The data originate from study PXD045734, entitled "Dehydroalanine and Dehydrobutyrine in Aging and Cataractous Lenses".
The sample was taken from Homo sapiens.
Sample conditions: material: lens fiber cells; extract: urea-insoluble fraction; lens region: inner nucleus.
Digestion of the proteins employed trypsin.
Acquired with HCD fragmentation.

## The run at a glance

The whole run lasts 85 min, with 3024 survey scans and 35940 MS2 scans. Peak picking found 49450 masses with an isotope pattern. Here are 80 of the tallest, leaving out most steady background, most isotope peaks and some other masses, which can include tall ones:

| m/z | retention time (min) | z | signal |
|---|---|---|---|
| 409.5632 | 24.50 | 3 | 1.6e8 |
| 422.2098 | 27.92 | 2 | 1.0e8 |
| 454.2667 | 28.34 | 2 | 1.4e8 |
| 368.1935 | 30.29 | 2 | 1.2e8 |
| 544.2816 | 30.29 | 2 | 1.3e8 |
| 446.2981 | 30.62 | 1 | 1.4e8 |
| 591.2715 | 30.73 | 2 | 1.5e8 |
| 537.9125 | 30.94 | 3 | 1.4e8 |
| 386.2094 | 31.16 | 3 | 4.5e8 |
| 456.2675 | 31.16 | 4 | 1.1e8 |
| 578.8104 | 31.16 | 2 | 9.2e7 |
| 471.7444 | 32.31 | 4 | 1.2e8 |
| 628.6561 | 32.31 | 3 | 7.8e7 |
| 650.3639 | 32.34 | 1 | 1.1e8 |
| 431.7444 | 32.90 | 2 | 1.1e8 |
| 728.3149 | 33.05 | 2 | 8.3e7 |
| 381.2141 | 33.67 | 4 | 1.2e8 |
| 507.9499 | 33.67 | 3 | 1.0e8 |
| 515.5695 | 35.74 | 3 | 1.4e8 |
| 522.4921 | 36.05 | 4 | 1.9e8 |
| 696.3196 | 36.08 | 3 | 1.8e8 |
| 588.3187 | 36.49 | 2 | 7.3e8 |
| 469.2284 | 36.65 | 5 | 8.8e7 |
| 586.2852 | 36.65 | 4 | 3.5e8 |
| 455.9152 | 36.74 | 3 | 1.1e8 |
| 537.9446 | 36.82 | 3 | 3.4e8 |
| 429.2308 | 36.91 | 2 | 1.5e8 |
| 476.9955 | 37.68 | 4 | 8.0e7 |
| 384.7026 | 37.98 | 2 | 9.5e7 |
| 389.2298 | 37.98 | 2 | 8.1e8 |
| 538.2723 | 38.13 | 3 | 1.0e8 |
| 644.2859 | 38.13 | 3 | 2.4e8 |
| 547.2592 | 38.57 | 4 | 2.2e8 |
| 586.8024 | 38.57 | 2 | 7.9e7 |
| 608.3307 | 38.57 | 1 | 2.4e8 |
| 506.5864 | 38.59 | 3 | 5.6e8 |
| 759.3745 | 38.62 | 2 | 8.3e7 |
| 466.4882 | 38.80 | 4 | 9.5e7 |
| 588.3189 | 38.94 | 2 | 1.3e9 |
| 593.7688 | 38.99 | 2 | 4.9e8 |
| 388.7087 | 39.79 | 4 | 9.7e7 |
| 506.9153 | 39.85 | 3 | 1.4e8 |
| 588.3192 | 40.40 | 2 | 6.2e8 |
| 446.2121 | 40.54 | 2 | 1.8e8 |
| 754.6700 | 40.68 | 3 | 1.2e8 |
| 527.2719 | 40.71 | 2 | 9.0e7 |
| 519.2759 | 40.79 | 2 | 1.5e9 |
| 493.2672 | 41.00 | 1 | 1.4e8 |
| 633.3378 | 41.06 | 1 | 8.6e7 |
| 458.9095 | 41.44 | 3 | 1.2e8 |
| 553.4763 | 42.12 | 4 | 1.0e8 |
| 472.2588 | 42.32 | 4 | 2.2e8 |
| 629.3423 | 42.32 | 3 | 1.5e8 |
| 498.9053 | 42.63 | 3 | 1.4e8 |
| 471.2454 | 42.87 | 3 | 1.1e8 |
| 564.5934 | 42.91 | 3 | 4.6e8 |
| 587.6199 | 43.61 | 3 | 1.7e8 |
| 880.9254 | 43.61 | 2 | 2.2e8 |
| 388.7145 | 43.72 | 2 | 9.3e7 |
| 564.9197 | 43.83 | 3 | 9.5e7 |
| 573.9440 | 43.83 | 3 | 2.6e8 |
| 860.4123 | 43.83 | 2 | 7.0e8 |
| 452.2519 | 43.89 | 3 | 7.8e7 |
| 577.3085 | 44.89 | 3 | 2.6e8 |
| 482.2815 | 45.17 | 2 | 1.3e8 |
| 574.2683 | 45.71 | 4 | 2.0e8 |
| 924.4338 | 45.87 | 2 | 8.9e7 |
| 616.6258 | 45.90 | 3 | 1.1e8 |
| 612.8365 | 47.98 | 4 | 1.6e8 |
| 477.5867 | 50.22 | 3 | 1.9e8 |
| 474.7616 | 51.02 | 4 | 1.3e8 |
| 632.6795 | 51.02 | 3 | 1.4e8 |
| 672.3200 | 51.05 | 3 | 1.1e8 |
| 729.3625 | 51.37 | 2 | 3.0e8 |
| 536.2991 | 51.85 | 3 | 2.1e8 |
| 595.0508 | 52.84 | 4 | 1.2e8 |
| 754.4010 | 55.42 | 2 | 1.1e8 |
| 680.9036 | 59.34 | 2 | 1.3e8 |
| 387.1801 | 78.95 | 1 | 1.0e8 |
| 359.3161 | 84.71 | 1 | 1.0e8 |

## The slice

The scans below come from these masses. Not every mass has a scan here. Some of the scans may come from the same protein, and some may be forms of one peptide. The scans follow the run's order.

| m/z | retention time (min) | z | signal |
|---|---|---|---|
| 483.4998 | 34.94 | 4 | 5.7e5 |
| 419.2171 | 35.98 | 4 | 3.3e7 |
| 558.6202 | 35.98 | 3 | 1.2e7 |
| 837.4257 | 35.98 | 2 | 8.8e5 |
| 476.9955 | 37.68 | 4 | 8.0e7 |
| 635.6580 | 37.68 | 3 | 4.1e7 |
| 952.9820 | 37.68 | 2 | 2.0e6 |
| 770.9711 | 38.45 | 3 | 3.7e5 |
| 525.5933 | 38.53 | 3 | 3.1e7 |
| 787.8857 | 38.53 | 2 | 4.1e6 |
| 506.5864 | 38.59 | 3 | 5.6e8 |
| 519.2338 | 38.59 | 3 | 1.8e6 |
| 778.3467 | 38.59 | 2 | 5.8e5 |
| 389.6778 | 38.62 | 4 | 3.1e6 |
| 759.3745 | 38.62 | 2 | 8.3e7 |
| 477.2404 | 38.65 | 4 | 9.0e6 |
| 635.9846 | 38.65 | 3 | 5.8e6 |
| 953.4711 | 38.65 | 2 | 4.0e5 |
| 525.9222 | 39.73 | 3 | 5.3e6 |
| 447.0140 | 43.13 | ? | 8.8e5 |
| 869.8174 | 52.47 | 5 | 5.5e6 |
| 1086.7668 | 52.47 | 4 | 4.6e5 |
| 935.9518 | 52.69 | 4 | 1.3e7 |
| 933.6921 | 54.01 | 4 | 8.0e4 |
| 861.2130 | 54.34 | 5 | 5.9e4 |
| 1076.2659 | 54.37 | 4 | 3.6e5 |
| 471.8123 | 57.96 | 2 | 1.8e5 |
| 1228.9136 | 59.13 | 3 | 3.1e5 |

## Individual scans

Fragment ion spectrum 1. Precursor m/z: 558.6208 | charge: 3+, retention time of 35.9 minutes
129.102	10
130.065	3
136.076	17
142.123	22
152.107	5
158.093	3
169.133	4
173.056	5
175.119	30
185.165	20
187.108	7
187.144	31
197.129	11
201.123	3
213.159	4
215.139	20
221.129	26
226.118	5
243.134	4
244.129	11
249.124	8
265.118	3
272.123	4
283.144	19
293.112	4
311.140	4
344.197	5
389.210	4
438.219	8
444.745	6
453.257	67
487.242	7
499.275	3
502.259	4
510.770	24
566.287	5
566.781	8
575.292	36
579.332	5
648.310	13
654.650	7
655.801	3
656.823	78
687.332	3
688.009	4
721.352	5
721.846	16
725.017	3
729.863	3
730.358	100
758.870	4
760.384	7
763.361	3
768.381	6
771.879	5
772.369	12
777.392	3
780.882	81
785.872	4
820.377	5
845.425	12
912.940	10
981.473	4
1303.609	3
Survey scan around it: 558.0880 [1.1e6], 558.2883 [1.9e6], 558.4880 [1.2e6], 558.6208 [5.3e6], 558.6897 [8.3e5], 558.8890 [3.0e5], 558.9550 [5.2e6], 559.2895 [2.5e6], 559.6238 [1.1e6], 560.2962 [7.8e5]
Possible peptides:
1) ITFYEDKNFQGRR 0.99
Fragment assignments: 136.076 = immonium Y, 158.093 = y(1)-NH3, 175.119 = y(1), 187.144 = a(2), 197.129 = b(2)-H2O, 215.139 = b(2), 221.129 = int. TF-CO, 244.129 = int. DK, 249.124 = int. TF, 265.118 = int. YE-CO, 283.144 = int. FY-CO, 293.112 = int. YE, 311.140 = int. FY, 344.197 = b(3)-H2O, 389.210 = y(6)^2, 438.219 = y(10)^3, 444.745 = y(7)-NH3^2, 453.257 = y(7)^2, 487.242 = y(11)^3, 499.275 = y(4)-NH3, 502.259 = y(8)-NH3^2, 510.770 = y(8)^2, 566.287 = y(9)-H2O^2, 566.781 = y(9)-NH3^2, 575.292 = y(9)^2, 648.310 = y(10)-NH3^2, 656.823 = y(10)^2, 721.352 = y(11)-H2O^2, 721.846 = y(11)-NH3^2, 730.358 = y(11)^2, 760.384 = y(6)-NH3, 771.879 = y(12)-H2O^2, 772.369 = y(12)-NH3^2, 780.882 = y(12)^2

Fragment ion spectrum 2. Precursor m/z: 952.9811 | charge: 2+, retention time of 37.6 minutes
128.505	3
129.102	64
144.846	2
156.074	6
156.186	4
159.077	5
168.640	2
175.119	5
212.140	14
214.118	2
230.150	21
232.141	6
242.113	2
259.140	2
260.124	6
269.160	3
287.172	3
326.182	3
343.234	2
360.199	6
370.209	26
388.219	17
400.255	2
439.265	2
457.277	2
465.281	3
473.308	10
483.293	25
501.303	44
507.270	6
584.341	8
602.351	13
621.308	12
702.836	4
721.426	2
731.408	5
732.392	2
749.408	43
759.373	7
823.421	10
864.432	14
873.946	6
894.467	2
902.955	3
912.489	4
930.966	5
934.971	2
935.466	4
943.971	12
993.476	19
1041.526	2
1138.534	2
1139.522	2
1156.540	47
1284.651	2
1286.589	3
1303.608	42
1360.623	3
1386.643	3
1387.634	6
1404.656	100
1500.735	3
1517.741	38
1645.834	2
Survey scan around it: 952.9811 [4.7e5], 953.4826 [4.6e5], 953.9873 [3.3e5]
Possible peptides:
1) TGTKITFYEDKNFQGR 0.99
Fragment assignments: 159.077 = b(2), 175.119 = y(1), 212.140 = int. TK-H2O, 230.150 = int. TK, 232.141 = y(2), 242.113 = b(3)-H2O, 260.124 = b(3), 269.160 = int. GTK-H2O, 287.172 = int. GTK, 343.234 = int. TKI, 360.199 = y(3), 370.209 = b(4)-H2O, 388.219 = b(4), 400.255 = int. GTKI, 473.308 = a(5), 483.293 = b(5)-H2O, 501.303 = b(5), 507.270 = y(4), 584.341 = b(6)-H2O, 602.351 = b(6), 621.308 = y(5), 702.836 = y(11)^2, 731.408 = b(7)-H2O, 732.392 = b(7)-NH3, 759.373 = y(12)^2, 823.421 = y(13)^2, 864.432 = y(7), 873.946 = y(14)^2, 894.467 = b(8)-H2O, 912.489 = b(8), 943.971 = prec-H2O^2, 993.476 = y(8), 1041.526 = b(9), 1138.534 = b(10)-H2O, 1139.522 = b(10)-NH3, 1284.651 = b(11), 1286.589 = y(10)-NH3, 1303.608 = y(10), 1386.643 = y(11)-H2O, 1387.634 = y(11)-NH3, 1404.656 = y(11), 1517.741 = y(12), 1645.834 = y(13)

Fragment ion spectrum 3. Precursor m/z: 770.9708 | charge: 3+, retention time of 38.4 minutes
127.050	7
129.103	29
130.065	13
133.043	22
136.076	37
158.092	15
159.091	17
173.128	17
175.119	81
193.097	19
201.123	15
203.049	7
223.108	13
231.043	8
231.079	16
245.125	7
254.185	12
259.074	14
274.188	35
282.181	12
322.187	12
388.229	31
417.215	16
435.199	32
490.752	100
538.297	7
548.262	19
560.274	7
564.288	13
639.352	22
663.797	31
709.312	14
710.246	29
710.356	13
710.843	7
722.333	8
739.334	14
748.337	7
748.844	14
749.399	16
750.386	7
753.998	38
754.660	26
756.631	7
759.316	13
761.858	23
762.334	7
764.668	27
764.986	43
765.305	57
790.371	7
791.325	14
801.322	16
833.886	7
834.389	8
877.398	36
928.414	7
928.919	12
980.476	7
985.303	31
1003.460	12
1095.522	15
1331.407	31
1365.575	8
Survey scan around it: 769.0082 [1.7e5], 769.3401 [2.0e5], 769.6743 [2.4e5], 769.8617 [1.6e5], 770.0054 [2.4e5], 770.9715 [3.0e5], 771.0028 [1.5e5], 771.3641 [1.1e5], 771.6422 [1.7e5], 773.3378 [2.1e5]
Possible peptides:
1) RYDC[+57.0215]DC[+57.0215]DC[+57.0215]ADFH[+57.0215]TYLSR 0.90
Fragment assignments: 133.043 = immonium C(cam), 136.076 = immonium Y, 158.092 = y(1)-NH3, 173.128 = int. LS-CO, 175.119 = y(1), 201.123 = int. LS, 245.125 = y(2)-NH3, 417.215 = y(6)^2, 435.199 = b(3), 490.752 = y(7)^2, 538.297 = y(4), 548.262 = y(8)^2, 639.352 = y(5), 663.797 = y(10)^2, 710.246 = b(5), 765.305 = prec-NH3^3, 801.322 = y(12)^2, 980.476 = y(7), 985.303 = b(7), 1095.522 = y(8), 1331.407 = b(10)

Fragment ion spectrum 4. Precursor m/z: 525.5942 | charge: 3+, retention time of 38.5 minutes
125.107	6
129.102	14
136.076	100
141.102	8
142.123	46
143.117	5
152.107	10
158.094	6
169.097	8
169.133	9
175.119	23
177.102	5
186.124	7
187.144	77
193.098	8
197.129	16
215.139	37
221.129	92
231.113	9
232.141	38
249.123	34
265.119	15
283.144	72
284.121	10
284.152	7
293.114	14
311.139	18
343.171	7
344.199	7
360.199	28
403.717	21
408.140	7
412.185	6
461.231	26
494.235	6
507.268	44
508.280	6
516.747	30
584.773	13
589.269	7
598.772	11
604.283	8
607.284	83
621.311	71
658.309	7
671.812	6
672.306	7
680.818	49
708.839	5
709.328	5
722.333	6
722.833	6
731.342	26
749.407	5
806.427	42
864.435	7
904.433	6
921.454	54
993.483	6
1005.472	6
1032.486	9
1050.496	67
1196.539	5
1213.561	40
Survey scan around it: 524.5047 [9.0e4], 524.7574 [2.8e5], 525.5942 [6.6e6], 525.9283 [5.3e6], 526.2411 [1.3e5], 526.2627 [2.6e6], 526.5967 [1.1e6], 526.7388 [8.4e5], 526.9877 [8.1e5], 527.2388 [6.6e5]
Compared with scan 1, the neutral mass is about 99.08 Da lighter. Recurring here: scan 1's b(2) and y(1). Moved by the same mass, divided by the ion's charge: that scan's y(7)^2 to 403.717 (y(6)^2 here), y(8)^2 to 461.231 (y(7)^2 here), y(10)^2 to 607.284 (y(9)^2 here), y(11)^2 to 680.818 (y(10)^2 here), y(12)^2 to 731.342 (y(11)^2 here).
Possible peptides:
1) ITFYEDK[+57.0215]NFQGR 0.90
Fragment assignments: 136.076 = immonium Y, 158.094 = y(1)-NH3, 175.119 = y(1), 187.144 = a(2), 197.129 = b(2)-H2O, 215.139 = b(2), 221.129 = int. TF-CO, 231.113 = int. TF-H2O, 232.141 = y(2), 249.123 = int. TF, 265.119 = int. YE-CO, 283.144 = int. FY-CO, 293.114 = int. YE, 311.139 = int. FY, 343.171 = y(3)-NH3, 344.199 = b(3)-H2O, 360.199 = y(3), 403.717 = y(6)^2, 408.140 = int. YED, 412.185 = int. TFY, 461.231 = y(7)^2, 507.268 = y(4), 516.747 = y(8)-H2O^2, 598.772 = y(9)-NH3^2, 604.283 = y(5)-NH3, 607.284 = y(9)^2, 621.311 = y(5), 671.812 = y(10)-H2O^2, 680.818 = y(10)^2, 722.333 = y(11)-H2O^2, 722.833 = y(11)-NH3^2, 731.342 = y(11)^2, 806.427 = y(6), 904.433 = y(7)-NH3, 921.454 = y(7), 1032.486 = y(8)-H2O, 1050.496 = y(8), 1196.539 = y(9)-NH3, 1213.561 = y(9)

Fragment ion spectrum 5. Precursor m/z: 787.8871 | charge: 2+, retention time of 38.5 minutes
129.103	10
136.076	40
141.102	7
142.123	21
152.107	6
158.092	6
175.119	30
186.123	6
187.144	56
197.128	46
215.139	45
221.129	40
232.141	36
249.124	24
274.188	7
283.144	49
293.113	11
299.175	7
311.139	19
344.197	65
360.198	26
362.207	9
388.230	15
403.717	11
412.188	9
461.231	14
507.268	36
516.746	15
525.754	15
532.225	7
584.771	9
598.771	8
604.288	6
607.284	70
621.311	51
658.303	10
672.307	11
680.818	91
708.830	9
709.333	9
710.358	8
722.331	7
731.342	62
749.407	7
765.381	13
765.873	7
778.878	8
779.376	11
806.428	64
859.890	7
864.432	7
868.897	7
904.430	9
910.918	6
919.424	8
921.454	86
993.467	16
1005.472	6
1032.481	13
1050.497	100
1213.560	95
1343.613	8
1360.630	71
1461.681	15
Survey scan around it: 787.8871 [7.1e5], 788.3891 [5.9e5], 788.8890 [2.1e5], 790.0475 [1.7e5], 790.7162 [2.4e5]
The same neutral mass as scan 4, at another charge and at about the same time. Shared peaks include that scan's y(6)^2, y(7), y(7)^2, y(8), y(9), y(9)^2, y(10)^2 and y(11)^2.
Possible peptides:
1) ITFYEDK[+57.0215]NFQGR 0.75
2) anything else 0.25
Fragment assignments: 136.076 = immonium Y, 158.092 = y(1)-NH3, 175.119 = y(1), 187.144 = a(2), 197.128 = b(2)-H2O, 215.139 = b(2), 221.129 = int. TF-CO, 232.141 = y(2), 249.124 = int. TF, 283.144 = int. FY-CO, 293.113 = int. YE, 311.139 = int. FY, 344.197 = b(3)-H2O, 360.198 = y(3), 362.207 = b(3), 403.717 = y(6)^2, 412.188 = int. TFY, 461.231 = y(7)^2, 507.268 = y(4), 516.746 = y(8)-H2O^2, 525.754 = y(8)^2, 598.771 = y(9)-NH3^2, 604.288 = y(5)-NH3, 607.284 = y(9)^2, 621.311 = y(5), 680.818 = y(10)^2, 722.331 = y(11)-H2O^2, 731.342 = y(11)^2, 778.878 = prec-H2O^2, 779.376 = prec-NH3^2, 806.428 = y(6), 904.430 = y(7)-NH3, 921.454 = y(7), 1032.481 = y(8)-H2O, 1050.497 = y(8), 1213.560 = y(9), 1360.630 = y(10), 1461.681 = y(11)

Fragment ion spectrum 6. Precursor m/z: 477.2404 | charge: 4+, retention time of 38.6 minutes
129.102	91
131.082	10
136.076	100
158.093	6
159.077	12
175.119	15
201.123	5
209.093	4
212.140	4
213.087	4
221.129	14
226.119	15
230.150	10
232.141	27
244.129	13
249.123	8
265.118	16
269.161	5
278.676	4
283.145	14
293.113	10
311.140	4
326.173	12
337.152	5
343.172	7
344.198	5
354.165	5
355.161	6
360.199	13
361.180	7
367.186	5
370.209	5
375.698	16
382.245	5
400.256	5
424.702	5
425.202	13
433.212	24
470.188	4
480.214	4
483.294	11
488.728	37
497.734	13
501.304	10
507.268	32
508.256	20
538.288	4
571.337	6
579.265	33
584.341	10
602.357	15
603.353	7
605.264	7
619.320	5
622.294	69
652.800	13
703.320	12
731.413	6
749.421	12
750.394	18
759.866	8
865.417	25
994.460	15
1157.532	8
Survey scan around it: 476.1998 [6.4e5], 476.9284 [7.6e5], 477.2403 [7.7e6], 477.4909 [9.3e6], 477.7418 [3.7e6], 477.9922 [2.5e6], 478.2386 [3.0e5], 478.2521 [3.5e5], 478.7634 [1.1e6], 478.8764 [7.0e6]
Compared with scan 2, this peptide measures about 0.98 Da heavier. Shared peaks include that scan's b(2), b(5), b(6), y(1), y(2), y(3) and y(4). Shifted by that mass, divided by the ion's charge: scan 2's y(5) to 622.294, y(7) to 865.417, y(8) to 994.460, y(11)^2 to 703.320, y(12)^2 to 759.866.
Possible peptides:
1) TGTKITFYEDKN[+0.9840]FQGR 0.85
2) TGTKITFYEDKNFQ[+0.9840]GR 0.10
Same sequence; the site is what is uncertain.
Fragment assignments under the best match: 131.082 = a(2), 136.076 = immonium Y, 158.093 = y(1)-NH3, 159.077 = b(2), 175.119 = y(1), 212.140 = int. TK-H2O, 221.129 = int. TF-CO, 230.150 = int. TK, 232.141 = y(2), 244.129 = int. DK, 249.123 = int. TF, 265.118 = int. YE-CO, 283.145 = int. FY-CO, 293.113 = int. YE, 311.140 = int. FY, 343.172 = y(3)-NH3, 360.199 = y(3), 367.186 = y(6)-NH3^2, 370.209 = b(4)-H2O, 375.698 = y(6)^2, 400.256 = int. GTKI, 424.702 = y(7)-NH3^2, 433.212 = y(7)^2, 483.294 = b(5)-H2O, 488.728 = y(8)-H2O^2, 497.734 = y(8)^2, 501.304 = b(5), 507.268 = y(4), 579.265 = y(9)^2, 584.341 = b(6)-H2O, 602.357 = b(6), 605.264 = y(5)-NH3, 622.294 = y(5), 652.800 = y(10)^2, 703.320 = y(11)^2, 731.413 = b(7)-H2O, 749.421 = b(7), 750.394 = y(6), 759.866 = y(12)^2, 865.417 = y(7), 994.460 = y(8), 1157.532 = y(9)

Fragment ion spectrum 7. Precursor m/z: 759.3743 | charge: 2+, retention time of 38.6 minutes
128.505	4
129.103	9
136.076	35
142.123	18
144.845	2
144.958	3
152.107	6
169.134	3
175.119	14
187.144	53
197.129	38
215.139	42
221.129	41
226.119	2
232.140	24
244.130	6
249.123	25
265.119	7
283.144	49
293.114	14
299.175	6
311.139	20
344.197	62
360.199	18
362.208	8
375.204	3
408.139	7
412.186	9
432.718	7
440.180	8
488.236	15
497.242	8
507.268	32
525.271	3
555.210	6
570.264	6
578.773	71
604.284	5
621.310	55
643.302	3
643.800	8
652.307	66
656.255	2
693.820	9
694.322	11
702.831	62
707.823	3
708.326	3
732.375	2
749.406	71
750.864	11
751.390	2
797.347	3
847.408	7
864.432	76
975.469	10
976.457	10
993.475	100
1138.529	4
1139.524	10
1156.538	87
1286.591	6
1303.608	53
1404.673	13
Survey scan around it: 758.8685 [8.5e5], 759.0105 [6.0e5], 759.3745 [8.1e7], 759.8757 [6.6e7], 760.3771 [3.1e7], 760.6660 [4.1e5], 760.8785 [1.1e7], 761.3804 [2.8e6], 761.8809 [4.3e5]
Relative to scan 4, this peptide measures about 57.03 Da lighter. Shared peaks include scan 4's b(2), y(1), y(2), y(3), y(4) and y(5). Shifted by that mass, divided by the ion's charge: that scan's y(6) to 749.406, y(6)^2 to 375.204, y(7) to 864.432, y(7)^2 to 432.718, y(8) to 993.475.
Possible peptides:
1) ITFYEDKNFQGR 0.99
Fragment assignments: 136.076 = immonium Y, 175.119 = y(1), 187.144 = a(2), 197.129 = b(2)-H2O, 215.139 = b(2), 221.129 = int. TF-CO, 232.140 = y(2), 244.130 = int. DK, 249.123 = int. TF, 265.119 = int. YE-CO, 283.144 = int. FY-CO, 293.114 = int. YE, 311.139 = int. FY, 344.197 = b(3)-H2O, 360.199 = y(3), 362.208 = b(3), 375.204 = y(6)^2, 408.139 = int. YED, 412.186 = int. TFY, 432.718 = y(7)^2, 440.180 = int. FYE, 488.236 = y(8)-H2O^2, 497.242 = y(8)^2, 507.268 = y(4), 525.271 = b(4), 555.210 = int. FYED, 570.264 = y(9)-NH3^2, 578.773 = y(9)^2, 604.284 = y(5)-NH3, 621.310 = y(5), 643.302 = y(10)-H2O^2, 643.800 = b(10)^2, 652.307 = y(10)^2, 693.820 = y(11)-H2O^2, 694.322 = y(11)-NH3^2, 702.831 = y(11)^2, 732.375 = y(6)-NH3, 749.406 = y(6), 750.864 = prec-NH3^2, 847.408 = y(7)-NH3, 864.432 = y(7), 975.469 = y(8)-H2O, 976.457 = y(8)-NH3, 993.475 = y(8), 1138.529 = y(9)-H2O, 1156.538 = y(9), 1303.608 = y(10)

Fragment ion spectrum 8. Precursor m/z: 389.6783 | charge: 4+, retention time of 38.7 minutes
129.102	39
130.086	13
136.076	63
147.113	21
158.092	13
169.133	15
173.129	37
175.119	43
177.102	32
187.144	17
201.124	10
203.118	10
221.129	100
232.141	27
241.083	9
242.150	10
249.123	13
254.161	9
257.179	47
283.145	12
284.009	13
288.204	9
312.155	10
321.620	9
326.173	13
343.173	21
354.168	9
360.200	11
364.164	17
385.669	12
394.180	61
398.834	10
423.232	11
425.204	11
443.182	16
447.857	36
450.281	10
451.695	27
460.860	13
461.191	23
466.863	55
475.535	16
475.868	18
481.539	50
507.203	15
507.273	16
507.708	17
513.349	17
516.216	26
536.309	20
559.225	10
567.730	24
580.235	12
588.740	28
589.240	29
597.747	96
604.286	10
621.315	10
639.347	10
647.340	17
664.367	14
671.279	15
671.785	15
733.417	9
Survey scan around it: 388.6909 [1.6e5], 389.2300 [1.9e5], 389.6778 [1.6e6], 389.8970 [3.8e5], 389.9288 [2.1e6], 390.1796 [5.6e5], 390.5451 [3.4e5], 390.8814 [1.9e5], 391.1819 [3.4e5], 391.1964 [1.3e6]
Against scan 4, this peptide measures about 19.08 Da lighter. The peaks in common include scan 4's y(1), y(2), y(3), y(4) and y(5). Shifted by that mass, divided by the ion's charge: that scan's y(7)^2 to 451.695, y(9)^2 to 597.747, y(10)^2 to 671.279.
Possible peptides:
1) ITFYEDKNFQGR plus a calcium ion in place of two protons (+37.947 Da), site not determined 0.90
Fragment assignments: 136.076 = immonium Y, 158.092 = y(1)-NH3, 175.119 = y(1), 187.144 = a(2), 221.129 = int. TF-CO, 232.141 = y(2), 249.123 = int. TF, 343.173 = y(3)-NH3, 360.200 = y(3), 398.834 = y(9)^3, 443.182 = y(7)-NH3^2, 447.857 = y(10)^3, 451.695 = y(7)^2, 481.539 = y(11)^3, 507.273 = y(4), 516.216 = y(8)^2, 588.740 = y(9)-H2O^2, 589.240 = y(9)-NH3^2, 597.747 = y(9)^2, 604.286 = y(5)-NH3, 621.315 = y(5), 671.279 = y(10)^2, 671.785 = y(10)^2 iso1

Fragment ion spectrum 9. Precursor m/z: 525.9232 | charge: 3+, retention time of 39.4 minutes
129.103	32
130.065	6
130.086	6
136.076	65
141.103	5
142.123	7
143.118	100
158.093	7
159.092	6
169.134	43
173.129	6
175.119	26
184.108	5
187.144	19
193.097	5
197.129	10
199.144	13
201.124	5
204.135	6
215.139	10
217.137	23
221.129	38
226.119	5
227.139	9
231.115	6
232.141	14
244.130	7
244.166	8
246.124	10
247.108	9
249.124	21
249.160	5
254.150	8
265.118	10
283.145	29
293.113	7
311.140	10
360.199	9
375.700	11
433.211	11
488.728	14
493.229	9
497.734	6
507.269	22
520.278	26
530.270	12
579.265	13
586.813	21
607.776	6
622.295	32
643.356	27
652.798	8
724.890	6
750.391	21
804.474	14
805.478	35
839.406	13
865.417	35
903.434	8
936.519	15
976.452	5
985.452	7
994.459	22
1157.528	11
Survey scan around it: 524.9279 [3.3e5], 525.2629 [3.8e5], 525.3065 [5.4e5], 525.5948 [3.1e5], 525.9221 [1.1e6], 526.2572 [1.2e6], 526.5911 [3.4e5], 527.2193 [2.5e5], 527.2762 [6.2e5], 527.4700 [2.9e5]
Compared with scan 4, this peptide measures about 0.99 Da heavier. The peaks in common include scan 4's b(2), y(1), y(2), y(3) and y(4). Shifted by that mass, divided by the ion's charge: that scan's y(9)^2 to 607.776.
Possible peptides:
1) ITFYEDK[+58.0055]NFQGR 0.70
2) anything else 0.30
Fragment assignments: 136.076 = immonium Y, 158.093 = y(1)-NH3, 175.119 = y(1), 187.144 = a(2), 197.129 = b(2)-H2O, 215.139 = b(2), 232.141 = y(2), 360.199 = y(3), 507.269 = y(4), 607.776 = y(9)^2

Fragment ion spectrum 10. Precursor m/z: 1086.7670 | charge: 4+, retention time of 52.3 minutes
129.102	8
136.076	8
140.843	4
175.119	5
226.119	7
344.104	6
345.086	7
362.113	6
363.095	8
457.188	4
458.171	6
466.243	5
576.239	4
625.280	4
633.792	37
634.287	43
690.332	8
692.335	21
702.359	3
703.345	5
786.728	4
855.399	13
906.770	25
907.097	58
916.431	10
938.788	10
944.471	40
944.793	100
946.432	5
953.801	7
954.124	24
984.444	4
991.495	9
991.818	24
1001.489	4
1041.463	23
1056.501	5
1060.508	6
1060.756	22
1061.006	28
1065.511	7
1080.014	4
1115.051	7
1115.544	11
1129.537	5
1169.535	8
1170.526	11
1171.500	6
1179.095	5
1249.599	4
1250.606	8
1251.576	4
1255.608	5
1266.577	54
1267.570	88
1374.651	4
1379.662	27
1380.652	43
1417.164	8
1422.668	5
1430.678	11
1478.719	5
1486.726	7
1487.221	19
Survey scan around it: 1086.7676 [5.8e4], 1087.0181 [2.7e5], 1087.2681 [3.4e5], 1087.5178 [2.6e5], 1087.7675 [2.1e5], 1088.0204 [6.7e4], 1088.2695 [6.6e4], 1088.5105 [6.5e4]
Possible peptides:
1) C[+57.0215]NSIK[+58.0055]VEGGTWAVYERPNFAGYMYILPQGEYPEYQR 0.25
2) anything else 0.75
Fragment assignments: 136.076 = immonium Y, 175.119 = y(1), 344.104 = b(3)-H2O, 345.086 = b(3)-NH3, 362.113 = b(3), 457.188 = b(4)-H2O, 458.171 = b(4)-NH3, 466.243 = y(3), 625.280 = y(10)-NH3^2, 633.792 = y(10)^2, 690.332 = y(11)^2, 692.335 = y(5), 855.399 = y(6), 946.432 = b(8), 984.444 = y(7), 1041.463 = y(8), 1060.508 = b(18)^2, 1169.535 = y(9), 1266.577 = y(10), 1379.662 = y(11)

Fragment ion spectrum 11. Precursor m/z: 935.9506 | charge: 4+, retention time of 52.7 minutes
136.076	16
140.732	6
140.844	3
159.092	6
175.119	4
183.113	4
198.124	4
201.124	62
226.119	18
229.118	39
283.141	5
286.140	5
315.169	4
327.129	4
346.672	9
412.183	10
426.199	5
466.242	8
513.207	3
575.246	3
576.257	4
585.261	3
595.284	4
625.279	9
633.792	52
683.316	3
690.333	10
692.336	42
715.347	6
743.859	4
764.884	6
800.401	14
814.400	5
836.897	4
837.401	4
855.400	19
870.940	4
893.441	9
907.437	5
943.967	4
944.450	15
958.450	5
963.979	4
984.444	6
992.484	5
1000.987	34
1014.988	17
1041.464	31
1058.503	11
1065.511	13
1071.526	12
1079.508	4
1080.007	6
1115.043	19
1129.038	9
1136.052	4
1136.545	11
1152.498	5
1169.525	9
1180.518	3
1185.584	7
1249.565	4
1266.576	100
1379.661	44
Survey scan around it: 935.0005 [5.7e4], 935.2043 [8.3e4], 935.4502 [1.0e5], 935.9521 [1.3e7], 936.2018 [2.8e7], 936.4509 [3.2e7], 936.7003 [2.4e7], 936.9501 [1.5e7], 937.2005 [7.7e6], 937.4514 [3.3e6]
Possible peptides: unidentified

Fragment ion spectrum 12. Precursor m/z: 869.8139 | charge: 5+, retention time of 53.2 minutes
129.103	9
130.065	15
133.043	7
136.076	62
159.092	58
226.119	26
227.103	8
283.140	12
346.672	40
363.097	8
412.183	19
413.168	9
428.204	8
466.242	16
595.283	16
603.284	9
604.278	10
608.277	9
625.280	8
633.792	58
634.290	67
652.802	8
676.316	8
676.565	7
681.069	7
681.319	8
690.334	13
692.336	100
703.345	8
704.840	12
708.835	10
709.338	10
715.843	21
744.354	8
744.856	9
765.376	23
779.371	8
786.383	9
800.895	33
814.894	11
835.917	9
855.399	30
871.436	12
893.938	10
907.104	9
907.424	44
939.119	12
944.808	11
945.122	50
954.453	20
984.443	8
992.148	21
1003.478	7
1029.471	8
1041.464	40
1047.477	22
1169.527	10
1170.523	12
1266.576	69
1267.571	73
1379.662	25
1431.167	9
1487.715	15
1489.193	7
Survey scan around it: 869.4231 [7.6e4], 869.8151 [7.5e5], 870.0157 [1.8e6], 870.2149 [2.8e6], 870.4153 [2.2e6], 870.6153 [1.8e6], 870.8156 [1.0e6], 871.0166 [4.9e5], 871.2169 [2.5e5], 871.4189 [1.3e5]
Possible peptides:
1) C[+57.0215]NSIK[+43.0058]VEGGTWAVYERPNFAGYM[+15.9949]YILPQGEYPEYQR 0.35
2) anything else 0.65
Fragment assignments: 133.043 = a(1), 136.076 = immonium Y, 159.092 = immonium W, 226.119 = int. PQ, 227.103 = int. PE, 283.140 = int. PQG, 346.672 = y(5)^2, 412.183 = int. PQGE, 428.204 = y(6)^2, 466.242 = y(3), 595.283 = y(4), 625.280 = y(10)-NH3^2, 633.792 = y(10)^2, 634.290 = y(10)^2 iso1, 690.334 = y(11)^2, 692.336 = y(5), 855.399 = y(6), 984.443 = y(7), 1041.464 = y(8), 1047.477 = y(17)^2, 1169.527 = y(9), 1170.523 = y(9) iso1, 1266.576 = y(10), 1267.571 = y(10) iso1, 1379.662 = y(11)

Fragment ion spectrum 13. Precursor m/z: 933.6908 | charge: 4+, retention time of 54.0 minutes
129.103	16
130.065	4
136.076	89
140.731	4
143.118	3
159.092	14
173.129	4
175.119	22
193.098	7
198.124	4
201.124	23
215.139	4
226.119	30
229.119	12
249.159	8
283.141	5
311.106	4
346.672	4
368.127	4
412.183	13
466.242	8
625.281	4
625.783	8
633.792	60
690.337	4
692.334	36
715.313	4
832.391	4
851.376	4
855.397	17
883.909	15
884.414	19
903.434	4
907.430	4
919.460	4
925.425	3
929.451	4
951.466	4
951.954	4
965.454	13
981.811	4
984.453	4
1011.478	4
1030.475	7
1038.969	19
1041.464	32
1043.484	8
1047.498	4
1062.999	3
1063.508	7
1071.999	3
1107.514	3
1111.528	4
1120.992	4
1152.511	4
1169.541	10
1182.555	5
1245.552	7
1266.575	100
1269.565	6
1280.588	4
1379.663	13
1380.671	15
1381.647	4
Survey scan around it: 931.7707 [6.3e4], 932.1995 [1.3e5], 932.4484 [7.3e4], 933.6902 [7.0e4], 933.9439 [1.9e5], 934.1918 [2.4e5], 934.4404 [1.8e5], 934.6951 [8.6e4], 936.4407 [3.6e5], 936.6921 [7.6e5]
Possible peptides:
1) VEGGTW[+31.9898]AVYERPNFAGYM[+15.9949]YILPQGEYPEYQR 0.80
2) anything else 0.20
Fragment assignments: 136.076 = immonium Y, 159.092 = immonium W, 175.119 = y(1), 198.124 = int. PQ-CO, 201.124 = a(2), 226.119 = int. PQ, 229.119 = b(2), 283.141 = int. PQG, 311.106 = int. YM[+15.9949], 346.672 = y(5)^2, 368.127 = int. GYM[+15.9949], 412.183 = int. PQGE, 466.242 = y(3), 625.281 = y(10)-NH3^2, 633.792 = y(10)^2, 690.337 = y(11)^2, 692.334 = y(5), 715.313 = b(7)-H2O, 832.391 = b(8), 855.397 = y(6), 883.909 = b(16)^2, 884.414 = b(16)^2 iso1, 965.454 = b(17)^2, 984.453 = y(7), 1038.969 = b(18)^2, 1041.464 = y(8), 1047.498 = y(17)^2, 1152.511 = y(9)-NH3, 1169.541 = y(9), 1266.575 = y(10), 1280.588 = b(11), 1379.663 = y(11), 1380.671 = y(11) iso1

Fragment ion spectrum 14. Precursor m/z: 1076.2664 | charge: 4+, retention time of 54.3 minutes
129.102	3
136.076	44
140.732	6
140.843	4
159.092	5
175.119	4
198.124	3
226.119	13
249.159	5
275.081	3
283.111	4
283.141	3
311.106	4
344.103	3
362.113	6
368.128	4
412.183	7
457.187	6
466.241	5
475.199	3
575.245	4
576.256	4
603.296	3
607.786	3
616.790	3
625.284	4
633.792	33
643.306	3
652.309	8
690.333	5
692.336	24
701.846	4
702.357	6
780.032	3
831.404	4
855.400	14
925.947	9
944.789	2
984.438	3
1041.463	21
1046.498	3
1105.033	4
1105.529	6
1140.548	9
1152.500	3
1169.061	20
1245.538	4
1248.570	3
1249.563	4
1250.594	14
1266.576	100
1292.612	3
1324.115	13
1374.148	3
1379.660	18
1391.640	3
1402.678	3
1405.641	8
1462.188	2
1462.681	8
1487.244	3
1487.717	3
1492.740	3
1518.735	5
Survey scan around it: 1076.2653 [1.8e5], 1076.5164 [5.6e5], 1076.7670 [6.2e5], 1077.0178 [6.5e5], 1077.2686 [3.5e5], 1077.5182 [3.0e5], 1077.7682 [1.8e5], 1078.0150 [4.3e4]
Possible peptides:
1) C[+57.0215]NSIKVEGGTWAVYERPNFAGYM[+15.9949]YILPQGEYPEYQR 0.99
Fragment assignments: 136.076 = immonium Y, 159.092 = immonium W, 175.119 = y(1), 198.124 = int. PQ-CO, 226.119 = int. PQ, 275.081 = b(2), 283.111 = int. YM[+15.9949]-CO, 283.141 = int. PQG, 311.106 = int. YM[+15.9949], 344.103 = b(3)-H2O, 362.113 = b(3), 368.128 = int. GYM[+15.9949], 412.183 = int. PQGE, 457.187 = b(4)-H2O, 466.241 = y(3), 475.199 = b(4), 575.245 = int. PQGEY, 576.256 = y(9)-H2O^2, 603.296 = b(5), 607.786 = b(11)-H2O^2, 616.790 = b(11)^2, 625.284 = y(10)-NH3^2, 633.792 = y(10)^2, 643.306 = b(12)-H2O^2, 652.309 = b(12)^2, 690.333 = y(11)^2, 692.336 = y(5), 701.846 = b(13)^2, 702.357 = b(6), 831.404 = b(7), 855.400 = y(6), 925.947 = b(16)^2, 984.438 = y(7), 1041.463 = y(8), 1046.498 = b(10), 1105.033 = b(19)^2, 1105.529 = b(19)^2 iso1, 1140.548 = b(20)^2, 1152.500 = y(9)-NH3, 1169.061 = b(21)^2, 1248.570 = y(10)-H2O, 1249.563 = y(10)-H2O iso1, 1250.594 = b(22)^2, 1266.576 = y(10), 1324.115 = b(23)^2, 1379.660 = y(11), 1402.678 = b(13), 1405.641 = b(24)^2, 1462.188 = b(25)^2, 1462.681 = b(25)^2 iso1, 1492.740 = y(12), 1518.735 = b(26)^2

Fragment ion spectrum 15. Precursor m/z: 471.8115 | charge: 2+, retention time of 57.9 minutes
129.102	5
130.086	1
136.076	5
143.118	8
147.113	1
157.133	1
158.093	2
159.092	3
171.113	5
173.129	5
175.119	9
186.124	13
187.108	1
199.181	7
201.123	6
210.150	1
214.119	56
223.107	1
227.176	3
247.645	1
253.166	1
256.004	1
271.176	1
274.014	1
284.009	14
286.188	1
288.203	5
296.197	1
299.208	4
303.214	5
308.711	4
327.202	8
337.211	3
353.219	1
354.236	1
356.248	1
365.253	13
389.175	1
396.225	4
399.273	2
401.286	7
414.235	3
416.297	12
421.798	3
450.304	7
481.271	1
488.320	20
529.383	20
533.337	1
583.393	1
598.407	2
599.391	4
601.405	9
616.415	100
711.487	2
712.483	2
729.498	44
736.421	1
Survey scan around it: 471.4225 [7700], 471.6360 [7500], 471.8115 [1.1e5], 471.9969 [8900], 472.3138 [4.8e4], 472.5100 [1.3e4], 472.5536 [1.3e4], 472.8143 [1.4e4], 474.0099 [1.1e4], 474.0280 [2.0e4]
Possible peptides:
1) [+43.0058]-GLLSILRK 0.85
2) anything else 0.15
Fragment assignments: 129.102 = y(1)-H2O, 130.086 = y(1)-NH3, 147.113 = y(1), 173.129 = int. LS-CO, 186.124 = a(2), 199.181 = int. LL-CO, 201.123 = int. LS, 214.119 = b(2), 227.176 = int. LL, 286.188 = y(2)-NH3, 299.208 = a(3), 303.214 = y(2), 308.711 = y(5)^2, 327.202 = b(3), 356.248 = y(6)-H2O^2, 365.253 = y(6)^2, 396.225 = b(4)-H2O, 399.273 = y(3)-NH3, 414.235 = b(4), 416.297 = y(3), 421.798 = y(7)^2, 529.383 = y(4), 598.407 = y(5)-H2O, 599.391 = y(5)-NH3, 616.415 = y(5), 711.487 = y(6)-H2O, 729.498 = y(6)

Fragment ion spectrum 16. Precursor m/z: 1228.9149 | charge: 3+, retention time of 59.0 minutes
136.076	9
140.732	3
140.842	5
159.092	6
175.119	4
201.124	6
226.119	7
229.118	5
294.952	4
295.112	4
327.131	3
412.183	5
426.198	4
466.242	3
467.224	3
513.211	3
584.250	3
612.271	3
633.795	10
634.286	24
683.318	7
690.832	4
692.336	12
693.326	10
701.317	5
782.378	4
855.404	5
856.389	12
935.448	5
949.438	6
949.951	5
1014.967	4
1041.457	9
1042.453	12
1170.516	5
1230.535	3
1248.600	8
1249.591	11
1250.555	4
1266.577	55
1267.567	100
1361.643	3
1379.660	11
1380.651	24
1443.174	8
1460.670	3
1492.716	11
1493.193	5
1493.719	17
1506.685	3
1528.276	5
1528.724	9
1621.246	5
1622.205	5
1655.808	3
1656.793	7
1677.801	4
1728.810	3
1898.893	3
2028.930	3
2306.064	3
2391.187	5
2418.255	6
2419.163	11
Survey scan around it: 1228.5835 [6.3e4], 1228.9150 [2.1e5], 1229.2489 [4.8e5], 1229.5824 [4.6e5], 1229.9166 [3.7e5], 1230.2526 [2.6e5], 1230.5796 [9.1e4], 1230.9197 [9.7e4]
Possible peptides:
1) VEGGTWAVYERPNFAGYMYILPQGEYPEYQ[+0.9840]R 0.70
2) VEGGTWAVYERPNFAGYMYILPQ[+0.9840]GEYPEYQR 0.20
3) anything else 0.10
Same sequence; the site is what is uncertain.
Fragment assignments under the best match: 136.076 = immonium Y, 159.092 = immonium W, 175.119 = y(1), 201.124 = a(2), 226.119 = int. PQ, 229.118 = b(2), 295.112 = int. YM, 412.183 = int. PQGE, 426.198 = b(5)-H2O, 467.224 = y(3), 513.211 = y(8)-NH3^2, 612.271 = b(6)-H2O, 634.286 = y(10)^2, 683.318 = b(7)-H2O, 690.832 = y(11)^2, 693.326 = y(5), 701.317 = b(7), 782.378 = b(8)-H2O, 856.389 = y(6), 949.438 = b(17)^2, 1014.967 = b(18)^2, 1042.453 = y(8), 1170.516 = y(9), 1248.600 = b(11), 1249.591 = b(22)-NH3^2, 1250.555 = y(10)-NH3, 1267.567 = y(10), 1361.643 = y(22)^2, 1380.651 = y(11), 1443.174 = y(23)^2, 1492.716 = y(24)^2, 1493.719 = y(12), 1621.246 = y(26)^2, 1656.793 = y(13), 1677.801 = b(15), 1728.810 = y(29)^2, 2028.930 = b(18)

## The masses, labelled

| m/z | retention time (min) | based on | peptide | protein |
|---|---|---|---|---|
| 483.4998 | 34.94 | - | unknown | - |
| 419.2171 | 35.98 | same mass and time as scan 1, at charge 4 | ITFYEDKNFQGRR | CRYGS |
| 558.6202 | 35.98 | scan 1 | ITFYEDKNFQGRR | CRYGS |
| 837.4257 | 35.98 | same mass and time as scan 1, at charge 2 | ITFYEDKNFQGRR | CRYGS |
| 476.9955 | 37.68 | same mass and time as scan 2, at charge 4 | TGTKITFYEDKNFQGR | CRYGS |
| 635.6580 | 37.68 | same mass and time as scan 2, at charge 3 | TGTKITFYEDKNFQGR | CRYGS |
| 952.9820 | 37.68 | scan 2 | TGTKITFYEDKNFQGR | CRYGS |
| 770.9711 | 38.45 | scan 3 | RYDC[+57.0215]DC[+57.0215]DC[+57.0215]ADFH[+57.0215]TYLSR | CRYGS |
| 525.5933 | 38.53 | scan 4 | ITFYEDK[+57.0215]NFQGR | CRYGS |
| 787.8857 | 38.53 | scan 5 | ITFYEDK[+57.0215]NFQGR (uncertain) | CRYGS, if the peptide is right |
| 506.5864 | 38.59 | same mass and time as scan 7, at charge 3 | ITFYEDKNFQGR | CRYGS |
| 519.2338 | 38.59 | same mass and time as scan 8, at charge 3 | ITFYEDKNFQGR, carrying a calcium ion in place of two protons (+37.947 Da) at an undetermined site | CRYGS |
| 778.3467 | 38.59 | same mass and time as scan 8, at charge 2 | ITFYEDKNFQGR, carrying a calcium ion in place of two protons (+37.947 Da) at an undetermined site | CRYGS |
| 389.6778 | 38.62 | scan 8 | ITFYEDKNFQGR and a calcium ion in place of two protons (+37.947 Da), position not fixed by the fragments | CRYGS |
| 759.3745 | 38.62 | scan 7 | ITFYEDKNFQGR | CRYGS |
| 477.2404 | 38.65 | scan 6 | TGTKITFYEDKN[+0.9840]FQGR (site uncertain) | CRYGS |
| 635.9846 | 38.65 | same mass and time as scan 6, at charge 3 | TGTKITFYEDKN[+0.9840]FQGR (site uncertain) | CRYGS |
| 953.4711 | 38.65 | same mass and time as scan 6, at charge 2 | TGTKITFYEDKN[+0.9840]FQGR (site uncertain) | CRYGS |
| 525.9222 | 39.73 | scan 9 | ITFYEDK[+58.0055]NFQGR (uncertain) | CRYGS, if the peptide is right |
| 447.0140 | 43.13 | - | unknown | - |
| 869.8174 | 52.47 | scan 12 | C[+57.0215]NSIK[+43.0058]VEGGTWAVYERPNFAGYM[+15.9949]YILPQGEYPEYQR (only a guess) | CRYGS, if the peptide is right |
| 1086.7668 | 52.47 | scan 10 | C[+57.0215]NSIK[+58.0055]VEGGTWAVYERPNFAGYMYILPQGEYPEYQR (only a guess) | CRYGS, if the peptide is right |
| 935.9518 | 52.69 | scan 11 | unknown | - |
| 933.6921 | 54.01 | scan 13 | VEGGTW[+31.9898]AVYERPNFAGYM[+15.9949]YILPQGEYPEYQR (uncertain) | CRYGS, if the peptide is right |
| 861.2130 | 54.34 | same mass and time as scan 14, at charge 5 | C[+57.0215]NSIKVEGGTWAVYERPNFAGYM[+15.9949]YILPQGEYPEYQR | CRYGS |
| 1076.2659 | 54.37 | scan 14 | C[+57.0215]NSIKVEGGTWAVYERPNFAGYM[+15.9949]YILPQGEYPEYQR | CRYGS |
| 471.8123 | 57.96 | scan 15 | [+43.0058]-GLLSILRK | ARL3 |
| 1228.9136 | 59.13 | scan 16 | VEGGTWAVYERPNFAGYMYILPQGEYPEYQ[+0.9840]R (site uncertain) | CRYGS |

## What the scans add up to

- Scans 1, 2, 3, 4, 6, 7, 8, 14 and 16: 6 peptides of Gamma-crystallin S (CRYGS, P22914). These scans cover residues 4-72 of its 178 residues. Scans 5, 9, 10, 12 and 13 may belong here too.